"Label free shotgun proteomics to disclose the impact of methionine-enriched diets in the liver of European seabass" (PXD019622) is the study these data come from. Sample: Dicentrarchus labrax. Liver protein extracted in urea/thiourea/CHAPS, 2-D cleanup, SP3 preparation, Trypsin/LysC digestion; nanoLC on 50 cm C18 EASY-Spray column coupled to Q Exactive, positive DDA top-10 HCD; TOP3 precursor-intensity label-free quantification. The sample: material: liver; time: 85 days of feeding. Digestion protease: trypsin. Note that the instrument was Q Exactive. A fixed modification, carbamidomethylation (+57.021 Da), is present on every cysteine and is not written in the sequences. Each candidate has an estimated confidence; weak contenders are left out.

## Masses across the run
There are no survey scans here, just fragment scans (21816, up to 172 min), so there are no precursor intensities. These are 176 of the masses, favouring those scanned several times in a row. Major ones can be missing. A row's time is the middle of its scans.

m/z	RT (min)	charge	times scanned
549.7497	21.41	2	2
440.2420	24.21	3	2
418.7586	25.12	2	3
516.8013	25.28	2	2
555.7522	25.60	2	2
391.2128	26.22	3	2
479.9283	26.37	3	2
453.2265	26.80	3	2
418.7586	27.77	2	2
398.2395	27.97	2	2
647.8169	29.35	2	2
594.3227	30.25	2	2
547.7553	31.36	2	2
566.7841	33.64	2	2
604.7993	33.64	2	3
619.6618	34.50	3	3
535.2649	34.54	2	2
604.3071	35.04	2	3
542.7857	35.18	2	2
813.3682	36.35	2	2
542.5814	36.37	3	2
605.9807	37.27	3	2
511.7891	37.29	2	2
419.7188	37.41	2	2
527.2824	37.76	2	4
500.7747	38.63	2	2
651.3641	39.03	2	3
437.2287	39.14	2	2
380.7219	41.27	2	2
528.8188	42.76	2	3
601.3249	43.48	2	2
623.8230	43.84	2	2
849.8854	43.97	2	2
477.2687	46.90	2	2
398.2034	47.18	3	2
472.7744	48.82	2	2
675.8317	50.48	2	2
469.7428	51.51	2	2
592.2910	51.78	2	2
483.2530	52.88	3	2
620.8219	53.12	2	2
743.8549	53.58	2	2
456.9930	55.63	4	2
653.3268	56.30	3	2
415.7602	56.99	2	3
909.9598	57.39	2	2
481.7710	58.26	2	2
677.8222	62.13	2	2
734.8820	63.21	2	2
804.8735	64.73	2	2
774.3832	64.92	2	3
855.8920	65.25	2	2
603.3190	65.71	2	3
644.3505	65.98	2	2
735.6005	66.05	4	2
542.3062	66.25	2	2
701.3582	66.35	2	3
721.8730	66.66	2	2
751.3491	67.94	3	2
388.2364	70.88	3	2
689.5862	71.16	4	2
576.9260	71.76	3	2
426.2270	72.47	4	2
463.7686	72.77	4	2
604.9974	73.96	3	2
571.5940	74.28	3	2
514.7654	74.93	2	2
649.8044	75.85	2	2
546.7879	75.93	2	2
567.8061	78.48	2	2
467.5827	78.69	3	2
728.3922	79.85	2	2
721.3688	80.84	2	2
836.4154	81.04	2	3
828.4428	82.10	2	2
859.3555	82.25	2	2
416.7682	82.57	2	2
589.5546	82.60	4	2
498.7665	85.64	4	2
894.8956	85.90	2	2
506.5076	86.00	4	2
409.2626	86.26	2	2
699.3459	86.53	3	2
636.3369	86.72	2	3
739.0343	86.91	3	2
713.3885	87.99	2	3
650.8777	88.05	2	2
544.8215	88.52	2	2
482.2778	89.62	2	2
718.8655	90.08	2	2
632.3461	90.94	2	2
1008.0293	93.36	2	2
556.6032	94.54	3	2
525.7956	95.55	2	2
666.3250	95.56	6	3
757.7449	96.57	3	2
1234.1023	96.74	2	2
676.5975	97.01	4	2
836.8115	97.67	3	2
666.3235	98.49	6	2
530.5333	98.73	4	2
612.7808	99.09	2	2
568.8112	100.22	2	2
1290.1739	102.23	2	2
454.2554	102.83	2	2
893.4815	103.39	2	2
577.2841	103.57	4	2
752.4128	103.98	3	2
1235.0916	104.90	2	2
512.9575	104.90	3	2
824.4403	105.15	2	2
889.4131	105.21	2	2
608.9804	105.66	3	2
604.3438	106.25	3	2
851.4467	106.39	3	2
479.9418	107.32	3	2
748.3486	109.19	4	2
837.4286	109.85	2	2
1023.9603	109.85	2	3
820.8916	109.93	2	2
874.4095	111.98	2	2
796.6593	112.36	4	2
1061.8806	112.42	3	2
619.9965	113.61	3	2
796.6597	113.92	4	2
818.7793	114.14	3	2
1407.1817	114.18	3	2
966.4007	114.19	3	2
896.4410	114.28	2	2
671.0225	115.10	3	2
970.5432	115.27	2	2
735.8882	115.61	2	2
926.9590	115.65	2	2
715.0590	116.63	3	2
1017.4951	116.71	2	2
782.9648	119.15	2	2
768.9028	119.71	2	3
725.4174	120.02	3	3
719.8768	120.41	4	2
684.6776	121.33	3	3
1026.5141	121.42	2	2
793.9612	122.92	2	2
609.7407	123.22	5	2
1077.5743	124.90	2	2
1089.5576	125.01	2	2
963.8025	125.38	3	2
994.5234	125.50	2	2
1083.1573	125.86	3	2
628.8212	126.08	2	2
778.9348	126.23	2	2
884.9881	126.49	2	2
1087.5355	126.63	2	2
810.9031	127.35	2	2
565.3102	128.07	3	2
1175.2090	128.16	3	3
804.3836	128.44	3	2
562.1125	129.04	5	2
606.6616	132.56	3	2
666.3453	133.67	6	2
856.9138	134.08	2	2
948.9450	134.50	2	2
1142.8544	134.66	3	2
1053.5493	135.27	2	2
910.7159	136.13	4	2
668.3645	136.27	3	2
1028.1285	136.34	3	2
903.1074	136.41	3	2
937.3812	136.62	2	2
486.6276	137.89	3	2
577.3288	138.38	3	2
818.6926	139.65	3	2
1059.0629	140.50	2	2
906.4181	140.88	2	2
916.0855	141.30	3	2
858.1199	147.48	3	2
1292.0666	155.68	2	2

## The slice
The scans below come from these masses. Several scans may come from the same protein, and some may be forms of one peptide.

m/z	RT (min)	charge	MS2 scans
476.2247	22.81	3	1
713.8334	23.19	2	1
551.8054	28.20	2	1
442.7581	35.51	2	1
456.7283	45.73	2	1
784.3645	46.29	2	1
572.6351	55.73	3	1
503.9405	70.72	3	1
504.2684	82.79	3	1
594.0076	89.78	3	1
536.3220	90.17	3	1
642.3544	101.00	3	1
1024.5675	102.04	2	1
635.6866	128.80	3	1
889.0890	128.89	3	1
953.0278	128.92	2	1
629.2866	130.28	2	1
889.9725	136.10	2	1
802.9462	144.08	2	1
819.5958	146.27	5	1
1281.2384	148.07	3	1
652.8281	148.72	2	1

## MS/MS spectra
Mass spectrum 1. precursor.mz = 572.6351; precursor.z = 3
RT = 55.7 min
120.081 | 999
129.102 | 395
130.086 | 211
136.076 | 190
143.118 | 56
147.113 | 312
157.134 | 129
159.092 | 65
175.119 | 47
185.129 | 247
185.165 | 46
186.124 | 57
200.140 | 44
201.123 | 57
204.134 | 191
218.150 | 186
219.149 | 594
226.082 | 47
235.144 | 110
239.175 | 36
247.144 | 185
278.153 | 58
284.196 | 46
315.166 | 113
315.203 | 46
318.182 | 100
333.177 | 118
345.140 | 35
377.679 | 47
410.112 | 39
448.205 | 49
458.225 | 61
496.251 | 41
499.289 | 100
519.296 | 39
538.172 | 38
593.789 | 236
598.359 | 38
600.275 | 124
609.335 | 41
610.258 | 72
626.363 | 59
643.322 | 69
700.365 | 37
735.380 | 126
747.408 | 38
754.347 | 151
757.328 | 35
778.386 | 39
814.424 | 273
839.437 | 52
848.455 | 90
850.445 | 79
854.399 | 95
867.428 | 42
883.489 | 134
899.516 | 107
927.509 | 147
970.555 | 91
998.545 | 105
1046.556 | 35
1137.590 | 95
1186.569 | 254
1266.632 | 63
Assignment: FVALVPQREEVDEGK, probability 99%
Protein: DNA helicase (XRCC6, E6ZGL6)
Marked peaks: imm F (120.081); y1-H2O (129.102); y1-NH3 (130.086); y1 (147.113); internal AL-CO (157.134); internal AL (185.129); y2-H2O (186.124); y2 (204.134); a2 (219.149); b2 (247.144); internal VAL (284.196); y3-H2O (315.166); b3 (318.182); y3 (333.177); y4 (448.205); y10(2+) (593.789); y11(2+) (643.322); y13(2+) (735.380); y10 (1186.569)
Further peaks fit a co-eluting peptide: VYGDIVPSPAK, 2+, precursor 573.32. Ions: y2 (218.150); y3 (315.203); y5 (499.289); y6 (598.359); y9 (883.489); y10 (1046.556)

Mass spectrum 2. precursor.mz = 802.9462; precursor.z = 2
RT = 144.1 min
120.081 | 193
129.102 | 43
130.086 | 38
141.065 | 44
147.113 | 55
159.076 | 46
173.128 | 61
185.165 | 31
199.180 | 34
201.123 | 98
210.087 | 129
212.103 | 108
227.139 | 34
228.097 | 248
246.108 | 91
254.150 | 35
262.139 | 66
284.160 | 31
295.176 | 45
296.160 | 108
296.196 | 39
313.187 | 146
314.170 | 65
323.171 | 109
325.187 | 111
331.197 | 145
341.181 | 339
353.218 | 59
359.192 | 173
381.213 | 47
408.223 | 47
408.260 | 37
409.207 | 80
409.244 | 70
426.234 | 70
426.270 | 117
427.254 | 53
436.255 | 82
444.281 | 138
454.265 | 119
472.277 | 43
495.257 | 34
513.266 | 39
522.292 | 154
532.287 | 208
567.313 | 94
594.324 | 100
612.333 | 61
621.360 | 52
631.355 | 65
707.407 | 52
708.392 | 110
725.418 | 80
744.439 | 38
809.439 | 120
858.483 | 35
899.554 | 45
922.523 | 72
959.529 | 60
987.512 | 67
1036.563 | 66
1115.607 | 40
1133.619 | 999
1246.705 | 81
Assignment: GTSLLPNLTSVLFDK, probability 99%
Protein: Cytochrome P450, family 2, subfamily N, polypeptide 13 (A0A8C4EUE6)
Marked peaks: imm F (120.081); y1-H2O (129.102); y1-NH3 (130.086); b2-H2O (141.065); y1 (147.113); b2 (159.076); internal SL-CO (173.128); internal SL (201.123); internal PN (212.103); b3-H2O (228.097); b3 (246.108); y2 (262.139); internal LPN (325.187); a4 (331.197); b4-H2O (341.181); b4 (359.192); y3 (409.207); internal PNLT (426.234); a5 (444.281); b5-H2O (454.265); b5 (472.277); internal PNLTS (513.266); y4 (522.292); y10(2+) (567.313); internal PNLTSV (612.333); y5 (621.360); y6 (708.392); y7 (809.439); y8 (922.523); y9 (1036.563); y10-H2O (1115.607); y10 (1133.619); y11 (1246.705)

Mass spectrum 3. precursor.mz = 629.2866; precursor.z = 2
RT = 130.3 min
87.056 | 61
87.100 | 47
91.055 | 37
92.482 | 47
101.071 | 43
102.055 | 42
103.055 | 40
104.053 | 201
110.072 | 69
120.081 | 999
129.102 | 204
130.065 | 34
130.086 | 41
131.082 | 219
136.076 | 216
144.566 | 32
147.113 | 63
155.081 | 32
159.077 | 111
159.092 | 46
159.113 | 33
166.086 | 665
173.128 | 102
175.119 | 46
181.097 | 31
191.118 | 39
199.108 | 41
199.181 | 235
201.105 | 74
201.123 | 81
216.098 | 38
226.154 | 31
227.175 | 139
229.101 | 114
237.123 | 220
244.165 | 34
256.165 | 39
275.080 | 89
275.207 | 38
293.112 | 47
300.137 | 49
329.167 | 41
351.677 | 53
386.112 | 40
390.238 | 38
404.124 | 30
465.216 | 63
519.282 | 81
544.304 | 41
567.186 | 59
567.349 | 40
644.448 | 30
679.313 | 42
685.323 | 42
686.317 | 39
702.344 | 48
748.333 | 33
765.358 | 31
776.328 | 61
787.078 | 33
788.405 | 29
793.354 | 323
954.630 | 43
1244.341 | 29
Assignment: LLYECNPMAF, probability 99%
Protein: Fructose-1,6-bisphosphatase 1 (fbp1b, A0A8C4GRA8)
Marked peaks: imm N (87.056); imm E (102.055); imm M (104.053); imm F (120.081); imm Y (136.076); y1 (166.086); a2 (199.181); internal PM-CO (201.105); b2 (227.175); internal PM (229.101); y2 (237.123); internal CN (275.080); internal YE (293.112); internal PMA (300.137); internal ECN-H2O (386.112); b3 (390.238); internal ECN (404.124); y4 (465.216); b4 (519.282); internal YECN (567.186); b5 (679.313); a6 (765.358); b6-NH3 (776.328); b6 (793.354)

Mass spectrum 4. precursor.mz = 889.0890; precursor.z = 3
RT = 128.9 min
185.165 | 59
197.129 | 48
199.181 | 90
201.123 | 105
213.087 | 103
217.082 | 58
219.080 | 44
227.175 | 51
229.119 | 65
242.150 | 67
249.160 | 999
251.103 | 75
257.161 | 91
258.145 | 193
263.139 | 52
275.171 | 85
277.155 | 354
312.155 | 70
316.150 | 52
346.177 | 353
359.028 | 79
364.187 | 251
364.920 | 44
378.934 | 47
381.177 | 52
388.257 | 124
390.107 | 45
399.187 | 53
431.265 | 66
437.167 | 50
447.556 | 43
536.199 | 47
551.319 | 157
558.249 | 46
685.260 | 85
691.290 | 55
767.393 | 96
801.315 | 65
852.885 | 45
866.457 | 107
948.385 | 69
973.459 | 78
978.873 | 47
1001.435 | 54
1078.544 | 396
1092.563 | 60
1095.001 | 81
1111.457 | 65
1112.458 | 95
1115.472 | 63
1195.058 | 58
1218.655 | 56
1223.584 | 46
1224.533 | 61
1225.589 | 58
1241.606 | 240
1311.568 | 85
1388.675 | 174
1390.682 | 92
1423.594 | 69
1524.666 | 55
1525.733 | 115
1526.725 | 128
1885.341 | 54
Assignment: IYSLN[Deamidated]EGYAQHFYPDVSEYLQK, probability 55%; alternatively IYSLNEGYAQ[Deamidated]HFYPDVSEYLQK, probability 40%
Protein: Fructose-1,6-bisphosphatase 1 (fbp1b, A0A8C4GRA8)
Marked peaks (top candidate): internal SL (201.123); internal PD (213.087); internal SE (217.082); internal LN[Deamidated] (229.119); internal LQ (242.150); a2 (249.160); internal YS (251.103); y2-H2O (257.161); y2-NH3 (258.145); y2 (275.171); b2 (277.155); internal PDV (312.155); internal SLN[Deamidated] (316.150); b3-H2O (346.177); b3 (364.187); y3 (388.257); internal PDVS (399.187); y4 (551.319); internal PDVSEY (691.290); y6 (767.393); y7 (866.457); y9 (1078.544); y18(2+) (1095.001); y20(2+) (1195.058); y10-H2O (1223.584); y10 (1241.606); y11 (1388.675); y12 (1525.733); y12+i (1526.725)

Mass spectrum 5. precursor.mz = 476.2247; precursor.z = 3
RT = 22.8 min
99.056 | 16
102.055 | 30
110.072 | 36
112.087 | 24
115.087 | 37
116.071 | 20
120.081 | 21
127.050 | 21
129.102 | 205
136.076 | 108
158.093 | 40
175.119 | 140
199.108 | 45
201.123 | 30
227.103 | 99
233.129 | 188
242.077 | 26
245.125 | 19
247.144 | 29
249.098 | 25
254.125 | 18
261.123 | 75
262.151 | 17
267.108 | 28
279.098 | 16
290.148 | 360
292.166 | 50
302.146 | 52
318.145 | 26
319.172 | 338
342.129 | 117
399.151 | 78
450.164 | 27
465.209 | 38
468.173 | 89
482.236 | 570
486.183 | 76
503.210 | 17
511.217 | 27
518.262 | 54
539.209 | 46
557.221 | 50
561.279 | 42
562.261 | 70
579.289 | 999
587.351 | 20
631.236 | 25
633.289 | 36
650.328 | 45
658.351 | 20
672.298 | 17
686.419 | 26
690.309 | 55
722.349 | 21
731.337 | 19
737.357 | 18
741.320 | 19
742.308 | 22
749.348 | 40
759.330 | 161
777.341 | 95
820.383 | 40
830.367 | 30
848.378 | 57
Assignment: KYPEDGSAPYGSR, probability 99%
Protein: Fructose-1,6-bisphosphatase 1 (fbp1b, A0A8C4GRA8)
Marked peaks: imm E (102.055); imm R-NH3 (112.087); imm Y (136.076); y1-NH3 (158.093); y1 (175.119); internal PE-CO (199.108); internal PE (227.103); internal YP-CO (233.129); y2-NH3 (245.125); internal YP (261.123); y2 (262.151); y5(2+) (290.148); b2 (292.166); y3-NH3 (302.146); internal PYG (318.145); y3 (319.172); internal PED (342.129); internal PEDG (399.151); y4-NH3 (465.209); y4 (482.236); internal PEDGS (486.183); y10-NH3(2+) (511.217); b4 (518.262); internal PEDGSA (557.221); y5-H2O (561.279); y5-NH3 (562.261); y5 (579.289); b5 (633.289); y6 (650.328); b6-H2O (672.298); b6 (690.309); y7 (737.357); a7 (749.348); b7-H2O (759.330); b7 (777.341); a8 (820.383); b8-H2O (830.367); b8 (848.378)

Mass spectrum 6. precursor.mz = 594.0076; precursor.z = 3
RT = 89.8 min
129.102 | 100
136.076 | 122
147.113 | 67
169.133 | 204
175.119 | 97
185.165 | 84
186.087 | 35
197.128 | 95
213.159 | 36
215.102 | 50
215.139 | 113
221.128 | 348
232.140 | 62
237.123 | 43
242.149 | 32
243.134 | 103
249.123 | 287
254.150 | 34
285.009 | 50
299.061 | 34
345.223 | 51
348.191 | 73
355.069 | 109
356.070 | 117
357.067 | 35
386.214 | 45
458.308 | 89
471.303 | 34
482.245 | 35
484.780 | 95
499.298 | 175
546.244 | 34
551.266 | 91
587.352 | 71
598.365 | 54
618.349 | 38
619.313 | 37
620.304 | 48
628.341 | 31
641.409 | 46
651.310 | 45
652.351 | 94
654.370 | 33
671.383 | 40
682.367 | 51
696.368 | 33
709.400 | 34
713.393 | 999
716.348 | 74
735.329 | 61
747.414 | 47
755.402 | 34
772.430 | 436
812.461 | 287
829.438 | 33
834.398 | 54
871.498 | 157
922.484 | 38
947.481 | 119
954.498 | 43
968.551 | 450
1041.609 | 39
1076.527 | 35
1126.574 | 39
Assignment: RTGAIVDVPVGQELLGR, probability 99%
Protein: a variant or close relative of ATP synthase subunit alpha (LOC127376068, A0A8C4HGE2)
Marked peaks: internal VP-CO (169.133); y1 (175.119); internal IV-CO (185.165); internal GQ (186.087); internal VP (197.128); internal IV (213.159); internal VD (215.102); internal EL-CO (215.139); y2 (232.140); internal GAI (242.149); internal EL (243.134); internal PVG (254.150); y3 (345.223); b7-H2O(2+) (348.191); b4 (386.214); y4 (458.308); a5 (471.303); y9(2+) (484.780); b5 (499.298); y5 (587.352); b6 (598.365); b7-NH3 (696.368); b14-H2O(2+) (709.400); b7 (713.393); y7-NH3 (755.402); y7 (772.430); b8 (812.461); y8 (871.498); y9 (968.551)

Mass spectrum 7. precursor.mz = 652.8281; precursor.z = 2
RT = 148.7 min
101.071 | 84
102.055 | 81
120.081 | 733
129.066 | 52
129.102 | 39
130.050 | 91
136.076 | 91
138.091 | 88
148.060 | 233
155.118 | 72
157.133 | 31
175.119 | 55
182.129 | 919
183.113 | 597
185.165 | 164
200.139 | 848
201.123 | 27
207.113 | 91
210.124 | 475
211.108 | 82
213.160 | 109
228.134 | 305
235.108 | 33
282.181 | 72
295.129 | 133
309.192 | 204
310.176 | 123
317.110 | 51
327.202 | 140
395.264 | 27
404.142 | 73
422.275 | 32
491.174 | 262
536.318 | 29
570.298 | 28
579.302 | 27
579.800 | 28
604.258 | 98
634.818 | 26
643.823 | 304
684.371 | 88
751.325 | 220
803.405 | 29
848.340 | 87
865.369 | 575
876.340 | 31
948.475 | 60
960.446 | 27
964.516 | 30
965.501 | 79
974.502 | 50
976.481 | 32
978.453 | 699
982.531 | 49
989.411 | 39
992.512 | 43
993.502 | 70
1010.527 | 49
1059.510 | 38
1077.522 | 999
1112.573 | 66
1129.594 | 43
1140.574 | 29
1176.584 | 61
Assignment: no confident match

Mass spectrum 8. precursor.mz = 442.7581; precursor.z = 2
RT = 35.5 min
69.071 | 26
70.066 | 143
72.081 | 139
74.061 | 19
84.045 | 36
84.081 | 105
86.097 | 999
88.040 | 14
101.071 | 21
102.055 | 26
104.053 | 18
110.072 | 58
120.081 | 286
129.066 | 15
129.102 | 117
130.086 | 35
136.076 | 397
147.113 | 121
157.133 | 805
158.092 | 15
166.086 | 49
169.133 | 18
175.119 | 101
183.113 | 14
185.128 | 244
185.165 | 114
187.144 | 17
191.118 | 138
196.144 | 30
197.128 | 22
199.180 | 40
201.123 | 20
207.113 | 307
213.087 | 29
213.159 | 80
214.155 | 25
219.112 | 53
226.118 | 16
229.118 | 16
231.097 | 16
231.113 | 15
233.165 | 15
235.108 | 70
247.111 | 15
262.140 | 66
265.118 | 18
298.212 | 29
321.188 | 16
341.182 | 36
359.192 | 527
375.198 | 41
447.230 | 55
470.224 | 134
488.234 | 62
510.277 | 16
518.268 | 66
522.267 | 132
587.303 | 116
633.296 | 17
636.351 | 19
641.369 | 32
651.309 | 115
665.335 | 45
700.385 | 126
Assignment: AIIVEPDK, probability 99%
Protein: Fructose-1,6-bisphosphatase 1 (fbp1b, A0A8C4GRA8)
Marked peaks: imm P (70.066); imm V (72.081); imm E-H2O (84.045); imm K-NH3 (84.081); imm L/I (86.097); imm D (88.040); imm E (102.055); y1-H2O (129.102); y1-NH3 (130.086); y1 (147.113); a2 (157.133); b2 (185.128); internal IV-CO (185.165); internal VE-CO (201.123); internal PD (213.087); internal IV (213.159); internal VE (229.118); y2 (262.140); b3 (298.212); y3-H2O (341.182); y3 (359.192); y4-H2O (470.224); y4 (488.234); y5 (587.303); y6 (700.385)

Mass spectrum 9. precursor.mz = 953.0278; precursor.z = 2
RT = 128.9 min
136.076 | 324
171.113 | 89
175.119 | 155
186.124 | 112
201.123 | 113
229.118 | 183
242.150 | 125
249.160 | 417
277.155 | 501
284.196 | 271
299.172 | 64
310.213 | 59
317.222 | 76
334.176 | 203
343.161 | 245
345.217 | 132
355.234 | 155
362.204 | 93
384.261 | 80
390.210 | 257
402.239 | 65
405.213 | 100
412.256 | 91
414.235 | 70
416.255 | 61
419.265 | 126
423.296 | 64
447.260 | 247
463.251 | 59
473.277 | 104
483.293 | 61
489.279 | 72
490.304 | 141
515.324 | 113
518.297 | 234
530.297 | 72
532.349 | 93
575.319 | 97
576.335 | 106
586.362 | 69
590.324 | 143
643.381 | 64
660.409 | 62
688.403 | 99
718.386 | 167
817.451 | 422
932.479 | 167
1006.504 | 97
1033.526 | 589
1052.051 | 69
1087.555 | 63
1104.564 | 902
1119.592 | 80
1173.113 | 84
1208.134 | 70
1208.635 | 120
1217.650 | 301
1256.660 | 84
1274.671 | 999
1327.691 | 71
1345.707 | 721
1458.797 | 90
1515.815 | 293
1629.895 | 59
Assignment: LYIGLAGLATDVQTVSQR, probability 99%
Protein: Proteasome subunit beta (psmb3, A0A8C4F1V1)
Marked peaks: imm Y (136.076); internal IG (171.113); y1 (175.119); internal TV (201.123); internal GLA (242.150); a2 (249.160); b2 (277.155); internal IGL (284.196); internal GLAG (299.172); internal YIG (334.176); internal DVQ (343.161); internal IGLA (355.234); y3 (390.210); a4 (419.265); b4 (447.260); y4 (489.279); y5 (590.324); a7 (660.409); b7 (688.403); y6 (718.386); y7 (817.451); y8 (932.479); y9 (1033.526); y10 (1104.564); y11 (1217.650); y12-H2O (1256.660); y12 (1274.671); y13-H2O (1327.691); y13 (1345.707); y14 (1458.797)

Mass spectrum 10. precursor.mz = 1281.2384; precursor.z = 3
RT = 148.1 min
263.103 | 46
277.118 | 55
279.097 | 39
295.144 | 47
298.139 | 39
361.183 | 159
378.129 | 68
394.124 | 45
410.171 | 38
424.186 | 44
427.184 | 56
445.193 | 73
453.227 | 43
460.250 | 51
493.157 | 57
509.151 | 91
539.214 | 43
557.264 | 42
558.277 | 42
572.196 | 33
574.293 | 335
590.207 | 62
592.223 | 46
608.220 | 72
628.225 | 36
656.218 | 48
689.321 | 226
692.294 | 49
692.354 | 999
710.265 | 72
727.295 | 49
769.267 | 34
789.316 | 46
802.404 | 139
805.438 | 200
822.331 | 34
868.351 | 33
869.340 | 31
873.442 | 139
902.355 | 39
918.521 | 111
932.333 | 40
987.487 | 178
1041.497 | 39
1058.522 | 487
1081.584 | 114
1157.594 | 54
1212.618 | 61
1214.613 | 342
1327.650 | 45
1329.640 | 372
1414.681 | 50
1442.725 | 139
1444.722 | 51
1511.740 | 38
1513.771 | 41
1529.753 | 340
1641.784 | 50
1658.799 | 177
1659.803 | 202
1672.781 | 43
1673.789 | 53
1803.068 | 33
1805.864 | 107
Assignment: SIEDLPEWNFDGSSTYQAEGSNSDMYLIPAAMFR, probability 90%
Protein: Glutamine synthetase (glula, A0A8C4GEC9)
Marked peaks: b4-H2O (427.184); b4 (445.193); y3 (453.227); b5 (558.277); y6 (692.354); internal PEWNFD (789.316); y7 (805.438); y8 (918.521); y9 (1081.584); y10 (1212.618); y11 (1327.650); y12 (1414.681); y15 (1672.781); y15+i (1673.789)
Further peaks fit a co-eluting peptide: VYDDDFFESLDGVANALDNVDAR, 2+, precursor 1280.58. Ions: y3 (361.183); y4 (460.250); y5 (574.293); b5 (608.220); y6 (689.321); y7 (802.404); y8 (873.442); b7 (902.355); y9 (987.487); y10 (1058.522); y11 (1157.594); y12 (1214.613); y13 (1329.640); y14 (1442.725); y15 (1529.753); y16 (1658.799); y17 (1805.864)

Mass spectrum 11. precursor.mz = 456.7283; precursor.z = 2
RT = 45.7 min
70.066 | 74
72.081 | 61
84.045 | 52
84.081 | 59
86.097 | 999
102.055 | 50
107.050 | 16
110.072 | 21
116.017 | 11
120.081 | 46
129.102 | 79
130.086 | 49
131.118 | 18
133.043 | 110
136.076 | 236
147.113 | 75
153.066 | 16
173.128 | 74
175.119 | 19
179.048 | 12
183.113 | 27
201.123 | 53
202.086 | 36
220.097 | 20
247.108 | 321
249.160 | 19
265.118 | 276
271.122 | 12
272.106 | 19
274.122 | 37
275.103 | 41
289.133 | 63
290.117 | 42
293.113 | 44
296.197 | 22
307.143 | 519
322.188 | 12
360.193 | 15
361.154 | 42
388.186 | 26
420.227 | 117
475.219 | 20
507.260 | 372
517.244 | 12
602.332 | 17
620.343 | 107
Assignment: EYLSICK, probability 99%
Protein: Fructose-1,6-bisphosphatase 1 (fbp1b, A0A8C4GRA8)
Marked peaks: imm E-H2O (84.045); imm K-NH3 (84.081); imm L/I (86.097); a1 (102.055); y1-H2O (129.102); y1-NH3 (130.086); imm C(cam) (133.043); imm Y (136.076); y1 (147.113); internal LS-CO (173.128); internal LS-H2O (183.113); internal LS (201.123); a2 (265.118); internal IC (274.122); b2-H2O (275.103); y2-H2O (289.133); y2-NH3 (290.117); b2 (293.113); y2 (307.143); internal SIC (361.154); b3-H2O (388.186); y3 (420.227); b4-H2O (475.219); y4 (507.260); y5-H2O (602.332); y5 (620.343)

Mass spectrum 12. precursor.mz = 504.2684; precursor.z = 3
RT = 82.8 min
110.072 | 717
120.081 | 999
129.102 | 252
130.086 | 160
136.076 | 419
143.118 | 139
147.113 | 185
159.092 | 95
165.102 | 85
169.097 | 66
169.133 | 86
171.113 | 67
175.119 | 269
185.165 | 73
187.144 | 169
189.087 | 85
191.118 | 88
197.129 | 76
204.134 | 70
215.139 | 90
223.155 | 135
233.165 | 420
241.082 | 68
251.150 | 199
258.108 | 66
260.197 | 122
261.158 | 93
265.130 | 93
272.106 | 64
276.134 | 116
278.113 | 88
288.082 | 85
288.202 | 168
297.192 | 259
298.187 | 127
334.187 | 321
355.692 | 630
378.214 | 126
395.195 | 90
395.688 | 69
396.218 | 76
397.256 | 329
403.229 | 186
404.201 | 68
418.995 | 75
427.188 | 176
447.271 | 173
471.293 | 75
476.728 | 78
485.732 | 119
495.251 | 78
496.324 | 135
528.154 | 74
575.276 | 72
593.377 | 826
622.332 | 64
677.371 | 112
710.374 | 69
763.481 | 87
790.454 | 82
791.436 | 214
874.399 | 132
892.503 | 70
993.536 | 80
Assignment: LFQEDN[Deamidated]GLPVHIK, probability 95%
Protein: Cytochrome c oxidase subunit 7A1, mitochondrial (A0A8C4F783)
Marked peaks: imm H (110.072); imm F (120.081); y1-H2O (129.102); y1-NH3 (130.086); internal GL-CO (143.118); y1 (147.113); internal PV-CO (169.133); internal GL (171.113); internal PV (197.129); internal HI-CO (223.155); a2 (233.165); internal HI (251.150); internal QE (258.108); y2 (260.197); b2 (261.158); internal FQ (276.134); internal DN[Deamidated]G (288.082); y5(2+) (297.192); internal PVH (334.187); y3 (397.256); internal LPVH (447.271); y4 (496.324); y5 (593.377); y7 (763.481); y9 (993.536)

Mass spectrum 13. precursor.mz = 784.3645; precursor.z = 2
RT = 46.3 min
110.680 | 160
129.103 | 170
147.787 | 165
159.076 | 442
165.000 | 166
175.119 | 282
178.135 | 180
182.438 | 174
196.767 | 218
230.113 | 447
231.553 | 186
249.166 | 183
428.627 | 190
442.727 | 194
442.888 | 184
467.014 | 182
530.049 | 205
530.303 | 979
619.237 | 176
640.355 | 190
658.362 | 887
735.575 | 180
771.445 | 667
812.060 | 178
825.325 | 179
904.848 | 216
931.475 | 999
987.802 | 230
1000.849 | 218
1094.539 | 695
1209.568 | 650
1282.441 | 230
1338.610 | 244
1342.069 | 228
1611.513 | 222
Assignment: TGAEDYCIQGQVAR, probability 99%
Protein: Abhydrolase domain-containing protein 6 (ABHD6, E6ZGE8)
Marked peaks: b2 (159.076); y1 (175.119); b3 (230.113); y5 (530.303); b6-H2O (619.237); y6 (658.362); y7 (771.445); y8 (931.475); y9 (1094.539); y10 (1209.568); y11 (1338.610)

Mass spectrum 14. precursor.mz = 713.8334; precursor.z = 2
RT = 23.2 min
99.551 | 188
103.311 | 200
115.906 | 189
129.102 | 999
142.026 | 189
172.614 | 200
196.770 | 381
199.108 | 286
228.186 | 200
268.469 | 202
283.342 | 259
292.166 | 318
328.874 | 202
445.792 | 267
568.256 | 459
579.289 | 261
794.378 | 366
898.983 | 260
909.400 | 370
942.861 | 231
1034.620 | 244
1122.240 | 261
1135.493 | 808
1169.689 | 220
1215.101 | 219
Assignment: KYPEDGSAPYGSR, probability 90%
Protein: Fructose-1,6-bisphosphatase 1 (fbp1b, A0A8C4GRA8)
Marked peaks: b2 (292.166); y11(2+) (568.256); y5 (579.289); y8 (794.378); y9 (909.400); y11 (1135.493)

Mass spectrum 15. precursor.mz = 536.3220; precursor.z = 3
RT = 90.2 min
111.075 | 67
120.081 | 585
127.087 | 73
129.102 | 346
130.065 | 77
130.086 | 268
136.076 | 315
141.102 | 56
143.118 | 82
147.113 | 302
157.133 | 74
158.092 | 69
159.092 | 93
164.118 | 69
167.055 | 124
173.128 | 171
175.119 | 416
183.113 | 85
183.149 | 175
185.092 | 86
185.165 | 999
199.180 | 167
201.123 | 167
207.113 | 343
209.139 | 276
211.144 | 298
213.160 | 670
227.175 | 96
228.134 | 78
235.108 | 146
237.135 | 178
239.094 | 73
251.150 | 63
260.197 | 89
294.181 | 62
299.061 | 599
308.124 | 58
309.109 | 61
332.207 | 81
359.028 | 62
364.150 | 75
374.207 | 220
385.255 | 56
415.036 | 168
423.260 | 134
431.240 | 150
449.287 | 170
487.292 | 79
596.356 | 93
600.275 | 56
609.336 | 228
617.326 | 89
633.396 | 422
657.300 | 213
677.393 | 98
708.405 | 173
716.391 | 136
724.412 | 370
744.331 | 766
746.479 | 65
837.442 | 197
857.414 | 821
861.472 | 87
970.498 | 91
Assignment: HVLVFQHIPLYLK, probability 99%
Protein: Serine/threonine-protein phosphatase CPPED1 (CPPED1, E6ZGN9)
Marked peaks: imm F (120.081); y1-H2O (129.102); y1-NH3 (130.086); imm Y (136.076); y1 (147.113); a2 (209.139); b2 (237.135); y2 (260.197); b3-H2O (332.207); internal PLY (374.207); y3 (423.260); b7(2+) (431.240); b4 (449.287); internal IPLY (487.292); b5 (596.356); y5 (633.396); y11-NH3(2+) (677.393); b6 (724.412); y6 (746.479); b7 (861.472)

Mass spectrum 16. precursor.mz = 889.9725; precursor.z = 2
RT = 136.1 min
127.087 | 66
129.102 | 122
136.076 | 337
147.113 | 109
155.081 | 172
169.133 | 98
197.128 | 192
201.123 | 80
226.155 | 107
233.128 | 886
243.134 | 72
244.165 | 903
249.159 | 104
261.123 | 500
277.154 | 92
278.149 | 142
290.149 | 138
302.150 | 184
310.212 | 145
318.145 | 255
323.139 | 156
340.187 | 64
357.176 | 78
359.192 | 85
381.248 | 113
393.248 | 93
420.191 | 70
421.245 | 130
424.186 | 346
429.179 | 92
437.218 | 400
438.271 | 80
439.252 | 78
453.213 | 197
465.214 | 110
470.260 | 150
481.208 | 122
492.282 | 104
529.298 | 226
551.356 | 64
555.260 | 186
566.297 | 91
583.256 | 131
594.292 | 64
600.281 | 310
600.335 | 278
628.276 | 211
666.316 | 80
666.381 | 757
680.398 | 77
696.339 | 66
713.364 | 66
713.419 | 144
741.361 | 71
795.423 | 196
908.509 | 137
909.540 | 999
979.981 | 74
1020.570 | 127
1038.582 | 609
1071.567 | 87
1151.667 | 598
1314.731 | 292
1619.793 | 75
Assignment: FGPYYIEPVIAGLDPK, probability 99%
Protein: Proteasome subunit beta (psmb3, A0A8C4F1V1)
Marked peaks: internal GP-CO (127.087); y1-H2O (129.102); imm Y (136.076); y1 (147.113); internal GP (155.081); internal PV-CO (169.133); internal PV (197.128); y2-H2O (226.155); internal PY-CO (233.128); internal IE (243.134); y2 (244.165); internal YI-CO (249.159); internal PY (261.123); internal YI (277.154); b3 (302.150); internal PVI (310.212); internal GPY (318.145); internal IEP (340.187); internal AGLD (357.176); y3 (359.192); internal PVIA (381.248); internal PYY (424.186); a4 (437.218); internal PVIAG (438.271); internal IEPV (439.252); b4 (465.214); internal GPYY (481.208); y5 (529.298); internal PVIAGL (551.356); a5 (600.281); y6 (600.335); b5 (628.276); internal PYYIE (666.316); a6 (713.364); y7 (713.419); b6 (741.361); y9 (909.540); y10-H2O (1020.570); y10 (1038.582); y11 (1151.667); y12 (1314.731)

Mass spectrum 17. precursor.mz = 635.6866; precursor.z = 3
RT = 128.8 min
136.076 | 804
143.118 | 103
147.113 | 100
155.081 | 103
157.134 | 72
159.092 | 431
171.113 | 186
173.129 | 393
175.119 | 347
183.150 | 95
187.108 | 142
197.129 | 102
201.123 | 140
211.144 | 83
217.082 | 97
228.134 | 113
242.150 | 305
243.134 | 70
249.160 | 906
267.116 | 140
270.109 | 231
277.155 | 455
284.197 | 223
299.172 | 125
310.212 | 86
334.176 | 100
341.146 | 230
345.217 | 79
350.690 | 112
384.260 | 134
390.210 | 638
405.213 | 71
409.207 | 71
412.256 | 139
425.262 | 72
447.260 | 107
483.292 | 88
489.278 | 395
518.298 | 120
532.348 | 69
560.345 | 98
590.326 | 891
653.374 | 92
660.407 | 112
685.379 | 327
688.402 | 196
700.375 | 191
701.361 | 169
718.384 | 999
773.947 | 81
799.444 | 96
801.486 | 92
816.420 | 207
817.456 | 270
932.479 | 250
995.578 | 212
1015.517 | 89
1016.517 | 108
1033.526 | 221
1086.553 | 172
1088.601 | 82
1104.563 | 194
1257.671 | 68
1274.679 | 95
Same neutral mass as scan 9, in a different charge state and at about the same time. Recurring here: that scan's y4, y5, y6, y7, y8, y9, y10 and y12.
Assignment: LYIGLAGLATDVQTVSQR, probability 99%
Protein: Proteasome subunit beta (psmb3, A0A8C4F1V1)
Marked peaks: imm Y (136.076); internal IG-CO (143.118); internal IG (171.113); internal TV-CO (173.129); y1 (175.119); internal VS (187.108); internal TV (201.123); internal TD (217.082); internal VQ (228.134); internal GLA (242.150); a2 (249.160); b2 (277.155); internal IGL (284.197); internal GLAG (299.172); internal YIG (334.176); y6-H2O(2+) (350.690); y3 (390.210); b4 (447.260); y4 (489.278); a5 (532.348); b5 (560.345); y5 (590.326); a7 (660.407); b7 (688.402); y6-H2O (700.375); y6-NH3 (701.361); y6 (718.384); y7-H2O (799.444); b8 (801.486); y7 (817.456); y8 (932.479); y9-H2O (1015.517); y9-H2O+i (1016.517); y9 (1033.526); y10-H2O (1086.553); b11 (1088.601); y10 (1104.563); y12 (1274.679)

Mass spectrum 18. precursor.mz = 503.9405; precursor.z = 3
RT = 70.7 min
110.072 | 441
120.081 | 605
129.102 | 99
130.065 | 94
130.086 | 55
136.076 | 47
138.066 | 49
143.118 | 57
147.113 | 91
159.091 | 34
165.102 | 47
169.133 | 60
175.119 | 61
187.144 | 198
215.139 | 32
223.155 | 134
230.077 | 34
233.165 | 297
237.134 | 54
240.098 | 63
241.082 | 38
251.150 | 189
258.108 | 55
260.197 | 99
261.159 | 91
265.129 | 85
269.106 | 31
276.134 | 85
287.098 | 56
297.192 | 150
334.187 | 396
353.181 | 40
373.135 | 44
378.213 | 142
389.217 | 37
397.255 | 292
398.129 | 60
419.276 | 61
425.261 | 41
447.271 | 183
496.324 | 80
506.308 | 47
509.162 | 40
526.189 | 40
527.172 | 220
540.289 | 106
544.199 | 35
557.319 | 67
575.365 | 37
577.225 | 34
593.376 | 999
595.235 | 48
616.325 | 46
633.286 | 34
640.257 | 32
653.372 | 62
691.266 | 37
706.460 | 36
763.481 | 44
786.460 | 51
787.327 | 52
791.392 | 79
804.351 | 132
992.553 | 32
Compared with scan 12, the neutral mass is about 0.98 Da lighter. Recurring here: scan 12's b2, y1, y2, y3, y4, y5, y5(2+) and y7. Shifted by that mass: scan 12's y9 to 992.553.
Assignment: LFQEDNGLPVHIK, probability 99%
Protein: Cytochrome c oxidase subunit 7A1, mitochondrial (A0A8C4F783)
Marked peaks: imm H (110.072); imm F (120.081); y1-H2O (129.102); y1-NH3 (130.086); y1 (147.113); internal HI-CO (223.155); internal DN (230.077); a2 (233.165); internal VH (237.134); internal QE-H2O (240.098); internal HI (251.150); internal QE (258.108); y2 (260.197); b2 (261.159); internal FQ (276.134); internal DNG (287.098); y5(2+) (297.192); internal PVH (334.187); internal QED (373.135); b3 (389.217); y3 (397.255); internal LPVH (447.271); y4 (496.324); y5 (593.376); y11-H2O(2+) (616.325); b5 (633.286); y6 (706.460); y7 (763.481); b7-NH3 (787.327); b7 (804.351); y9 (992.553)

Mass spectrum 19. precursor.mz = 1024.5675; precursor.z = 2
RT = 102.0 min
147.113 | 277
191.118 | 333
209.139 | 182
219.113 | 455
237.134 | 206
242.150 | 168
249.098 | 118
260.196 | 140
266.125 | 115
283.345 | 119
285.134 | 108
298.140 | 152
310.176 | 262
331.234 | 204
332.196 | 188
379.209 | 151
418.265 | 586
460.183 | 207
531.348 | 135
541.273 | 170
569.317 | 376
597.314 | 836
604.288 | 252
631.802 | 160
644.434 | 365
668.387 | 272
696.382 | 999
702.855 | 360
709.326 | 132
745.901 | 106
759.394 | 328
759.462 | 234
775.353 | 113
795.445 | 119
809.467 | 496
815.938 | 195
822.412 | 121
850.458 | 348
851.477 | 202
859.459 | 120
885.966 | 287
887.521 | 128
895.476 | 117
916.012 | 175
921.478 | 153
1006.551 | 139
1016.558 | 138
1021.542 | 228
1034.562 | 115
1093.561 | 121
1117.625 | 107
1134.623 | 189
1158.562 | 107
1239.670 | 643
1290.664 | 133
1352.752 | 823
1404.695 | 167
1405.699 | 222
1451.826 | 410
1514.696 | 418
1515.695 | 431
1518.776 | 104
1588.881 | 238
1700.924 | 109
Assignment: AFLQHVLSQHQDLLSAIK, probability 99%
Protein: ATP synthase subunit alpha (LOC127376068, A0A8C4HGE2)
Marked peaks: y1 (147.113); a2 (191.118); internal HV-CO (209.139); b2 (219.113); internal HV (237.134); internal LQ (242.150); y2 (260.196); internal QH (266.125); y3 (331.234); b3 (332.196); internal LQH (379.209); y4 (418.265); y5 (531.348); a5 (569.317); b5 (597.314); y6 (644.434); a6 (668.387); b6 (696.382); b12(2+) (702.855); b13(2+) (759.394); y7 (759.462); b7 (809.467); b14(2+) (815.938); b15(2+) (859.459); b16-H2O(2+) (885.966); y8 (887.521); b9-H2O (1006.551); y10-H2O (1134.623); y11 (1239.670); y12 (1352.752); b12 (1404.695); b12+i (1405.699); y13 (1451.826); y14 (1588.881)

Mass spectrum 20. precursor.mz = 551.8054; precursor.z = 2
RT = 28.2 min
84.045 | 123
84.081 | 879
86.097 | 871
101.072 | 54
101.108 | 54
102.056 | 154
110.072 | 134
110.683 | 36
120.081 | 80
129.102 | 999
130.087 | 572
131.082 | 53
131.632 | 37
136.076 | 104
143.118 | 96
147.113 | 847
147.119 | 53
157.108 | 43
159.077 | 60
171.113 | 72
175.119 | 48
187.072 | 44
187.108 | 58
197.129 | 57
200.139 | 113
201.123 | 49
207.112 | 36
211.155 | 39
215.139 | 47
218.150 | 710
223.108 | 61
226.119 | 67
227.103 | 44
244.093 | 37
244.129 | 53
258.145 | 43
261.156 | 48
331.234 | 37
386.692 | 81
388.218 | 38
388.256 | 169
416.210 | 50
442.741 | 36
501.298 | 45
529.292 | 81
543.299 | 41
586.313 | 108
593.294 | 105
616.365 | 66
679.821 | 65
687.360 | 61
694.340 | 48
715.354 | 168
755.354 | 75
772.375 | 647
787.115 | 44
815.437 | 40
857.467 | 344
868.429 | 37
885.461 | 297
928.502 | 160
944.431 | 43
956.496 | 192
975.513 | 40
Assignment: RVCLGEGLAK, probability 99%
Protein: Cytochrome P450, family 2, subfamily N, polypeptide 13 (A0A8C4EUE6)
Marked peaks: imm E-H2O (84.045); imm K-NH3 (84.081); imm L/I (86.097); imm K (101.108); imm E (102.056); y1-H2O (129.102); y1-NH3 (130.087); internal LG-CO (143.118); y1 (147.113); internal GE-CO (159.077); internal LG (171.113); internal GE (187.072); y2-H2O (200.139); y2-NH3 (201.123); y2 (218.150); internal GEG (244.093); y3 (331.234); b7(2+) (386.692); y4 (388.256); b3 (416.210); a4 (501.298); b4 (529.292); b5 (586.313); a6 (687.360); b6 (715.354); b7-NH3 (755.354); b7 (772.375); a8 (857.467); b8-NH3 (868.429); b8 (885.461); a9 (928.502); b9 (956.496)

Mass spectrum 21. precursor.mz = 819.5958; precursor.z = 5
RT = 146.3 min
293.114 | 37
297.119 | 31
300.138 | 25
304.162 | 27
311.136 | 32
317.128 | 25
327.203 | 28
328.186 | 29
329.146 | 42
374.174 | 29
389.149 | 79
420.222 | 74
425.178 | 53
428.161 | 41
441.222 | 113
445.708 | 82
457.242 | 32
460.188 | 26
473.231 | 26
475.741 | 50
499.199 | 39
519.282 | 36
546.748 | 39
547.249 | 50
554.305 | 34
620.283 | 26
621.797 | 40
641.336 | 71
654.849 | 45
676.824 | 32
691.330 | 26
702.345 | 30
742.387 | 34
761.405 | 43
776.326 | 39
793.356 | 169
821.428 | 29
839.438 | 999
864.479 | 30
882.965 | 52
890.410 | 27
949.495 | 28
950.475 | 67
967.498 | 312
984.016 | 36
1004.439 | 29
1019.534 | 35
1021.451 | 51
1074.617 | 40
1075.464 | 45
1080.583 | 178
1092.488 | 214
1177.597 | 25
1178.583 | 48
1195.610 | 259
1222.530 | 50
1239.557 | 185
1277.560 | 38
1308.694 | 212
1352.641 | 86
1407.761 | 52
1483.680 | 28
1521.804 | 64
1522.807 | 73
Assignment: LLYECNPMAFIMEQAGGMATTGSVNVLDIQPTSIHER, probability 99%
Protein: Fructose-1,6-bisphosphatase 1 (fbp1b, A0A8C4GRA8)
Marked peaks: internal YE (293.114); internal PMA (300.138); y2 (304.162); internal EQA-H2O (311.136); internal AGGM (317.128); internal NVL (327.203); internal VLD (328.186); internal EQA (329.146); internal IME (374.174); internal MEQ (389.149); y7(2+) (420.222); y3 (441.222); internal MEQA (460.188); y8-NH3(2+) (475.741); b4 (519.282); y4 (554.305); y5 (641.336); y11(2+) (654.849); internal PMAFIM (691.330); y6 (742.387); y13(2+) (761.405); b6-NH3 (776.326); b6 (793.356); y7-H2O (821.428); y7 (839.438); y16(2+) (882.965); b7 (890.410); y8-H2O (949.495); y8-NH3 (950.475); y8 (967.498); y18(2+) (984.016); y19(2+) (1019.534); b8 (1021.451); b9-NH3 (1075.464); y9 (1080.583); b9 (1092.488); y23(2+) (1177.597); y10-NH3 (1178.583); y10 (1195.610); b10-NH3 (1222.530); b10 (1239.557); y11 (1308.694); b11 (1352.641); y12 (1407.761); b12 (1483.680); y13 (1521.804); y13+i (1522.807)

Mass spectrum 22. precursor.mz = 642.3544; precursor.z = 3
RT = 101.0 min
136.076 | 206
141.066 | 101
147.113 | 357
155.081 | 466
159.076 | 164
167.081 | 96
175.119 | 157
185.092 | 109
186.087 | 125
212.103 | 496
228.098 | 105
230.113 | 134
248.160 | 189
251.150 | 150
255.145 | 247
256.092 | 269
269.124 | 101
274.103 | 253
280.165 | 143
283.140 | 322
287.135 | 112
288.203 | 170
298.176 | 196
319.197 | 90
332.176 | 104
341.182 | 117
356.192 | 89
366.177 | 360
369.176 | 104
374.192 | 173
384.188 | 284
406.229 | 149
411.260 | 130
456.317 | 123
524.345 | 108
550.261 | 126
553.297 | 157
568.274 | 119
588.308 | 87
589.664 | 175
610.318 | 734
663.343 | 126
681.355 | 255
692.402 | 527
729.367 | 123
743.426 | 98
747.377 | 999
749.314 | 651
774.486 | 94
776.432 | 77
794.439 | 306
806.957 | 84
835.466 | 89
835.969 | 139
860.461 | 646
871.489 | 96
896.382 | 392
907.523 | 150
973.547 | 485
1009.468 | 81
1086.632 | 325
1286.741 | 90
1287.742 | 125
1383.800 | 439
Assignment: GTPGGATPSLLLLHGFSATK, probability 99%
Protein: Abhydrolase domain-containing protein 6 (ABHD6, E6ZGE8)
Marked peaks: b2-H2O (141.066); y1 (147.113); internal PG (155.081); b2 (159.076); internal PS-H2O (167.081); internal PS (185.092); internal GGA (186.087); internal PGG (212.103); internal GAT (230.113); y2 (248.160); internal LH (251.150); internal PSL-H2O (280.165); internal PGGA (283.140); internal GGAT (287.135); internal PSL (298.176); y3 (319.197); y7(2+) (374.192); internal PGGAT (384.188); y4 (406.229); internal PSLL (411.260); internal PSLLL (524.345); y5 (553.297); y18(3+) (589.664); y6 (610.318); y13(2+) (692.402); y7-H2O (729.367); y7 (747.377); y16(2+) (806.957); y17(2+) (835.466); y17(2+)+i (835.969); y8 (860.461); y9 (973.547); y10 (1086.632); y12 (1286.741); y12+i (1287.742); y13 (1383.800)

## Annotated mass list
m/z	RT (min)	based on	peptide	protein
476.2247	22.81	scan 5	KYPEDGSAPYGSR	fbp1b
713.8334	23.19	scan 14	KYPEDGSAPYGSR	fbp1b
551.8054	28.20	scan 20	RVCLGEGLAK	Cytochrome P450, family 2, subfamily N, polypeptide 13 (A0A8C4EUE6)
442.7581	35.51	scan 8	AIIVEPDK	fbp1b
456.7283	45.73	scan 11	EYLSICK	fbp1b
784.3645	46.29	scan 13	TGAEDYCIQGQVAR	ABHD6
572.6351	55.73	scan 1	FVALVPQREEVDEGK	XRCC6
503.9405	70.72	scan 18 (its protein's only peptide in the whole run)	LFQEDNGLPVHIK	Cytochrome c oxidase subunit 7A1, mitochondrial (A0A8C4F783) (rests on one peptide)
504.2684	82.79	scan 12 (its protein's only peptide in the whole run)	LFQEDN[Deamidated]GLPVHIK	Cytochrome c oxidase subunit 7A1, mitochondrial (A0A8C4F783) (rests on one peptide)
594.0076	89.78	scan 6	RTGAIVDVPVGQELLGR	a variant or close relative of ATP synthase subunit alpha (A0A8C4HGE2)
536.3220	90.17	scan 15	HVLVFQHIPLYLK	CPPED1
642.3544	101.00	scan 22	GTPGGATPSLLLLHGFSATK	ABHD6
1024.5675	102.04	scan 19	AFLQHVLSQHQDLLSAIK	ATP synthase subunit alpha (A0A8C4HGE2)
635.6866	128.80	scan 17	LYIGLAGLATDVQTVSQR	psmb3
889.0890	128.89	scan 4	IYSLN[Deamidated]EGYAQHFYPDVSEYLQK (site uncertain)	fbp1b
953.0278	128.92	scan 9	LYIGLAGLATDVQTVSQR	psmb3
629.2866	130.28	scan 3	LLYECNPMAF	fbp1b
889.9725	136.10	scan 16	FGPYYIEPVIAGLDPK	psmb3
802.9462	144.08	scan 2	GTSLLPNLTSVLFDK	Cytochrome P450, family 2, subfamily N, polypeptide 13 (A0A8C4EUE6)
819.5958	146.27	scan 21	LLYECNPMAFIMEQAGGMATTGSVNVLDIQPTSIHER	fbp1b
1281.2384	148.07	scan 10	SIEDLPEWNFDGSSTYQAEGSNSDMYLIPAAMFR	glula
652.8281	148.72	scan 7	no label	-

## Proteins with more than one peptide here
- Scans 2 and 20: 2 peptides of Cytochrome P450, family 2, subfamily N, polypeptide 13 (A0A8C4EUE6). These scans cover residues 394-408 and 443-452 of its 498 residues.
- Scans 3, 4, 5, 8, 11, 14 and 21: 6 peptides of Fructose-1,6-bisphosphatase 1 (fbp1b, A0A8C4GRA8). These scans cover residues 103-110, 209-230, 232-244, 278-314 and 327-333 of its 337 residues.
- Scans 6 and 19: 2 peptides of ATP synthase subunit alpha (LOC127376068, A0A8C4HGE2) or of its close relatives.
- Scans 9, 16 and 17: 2 peptides of Proteasome subunit beta (psmb3, A0A8C4F1V1). These scans cover residues 49-66 and 100-115 of its 205 residues.
- Scans 13 and 22: 2 peptides of Abhydrolase domain-containing protein 6 (ABHD6, E6ZGE8). These scans cover residues 61-80 and 110-123 of its 237 residues.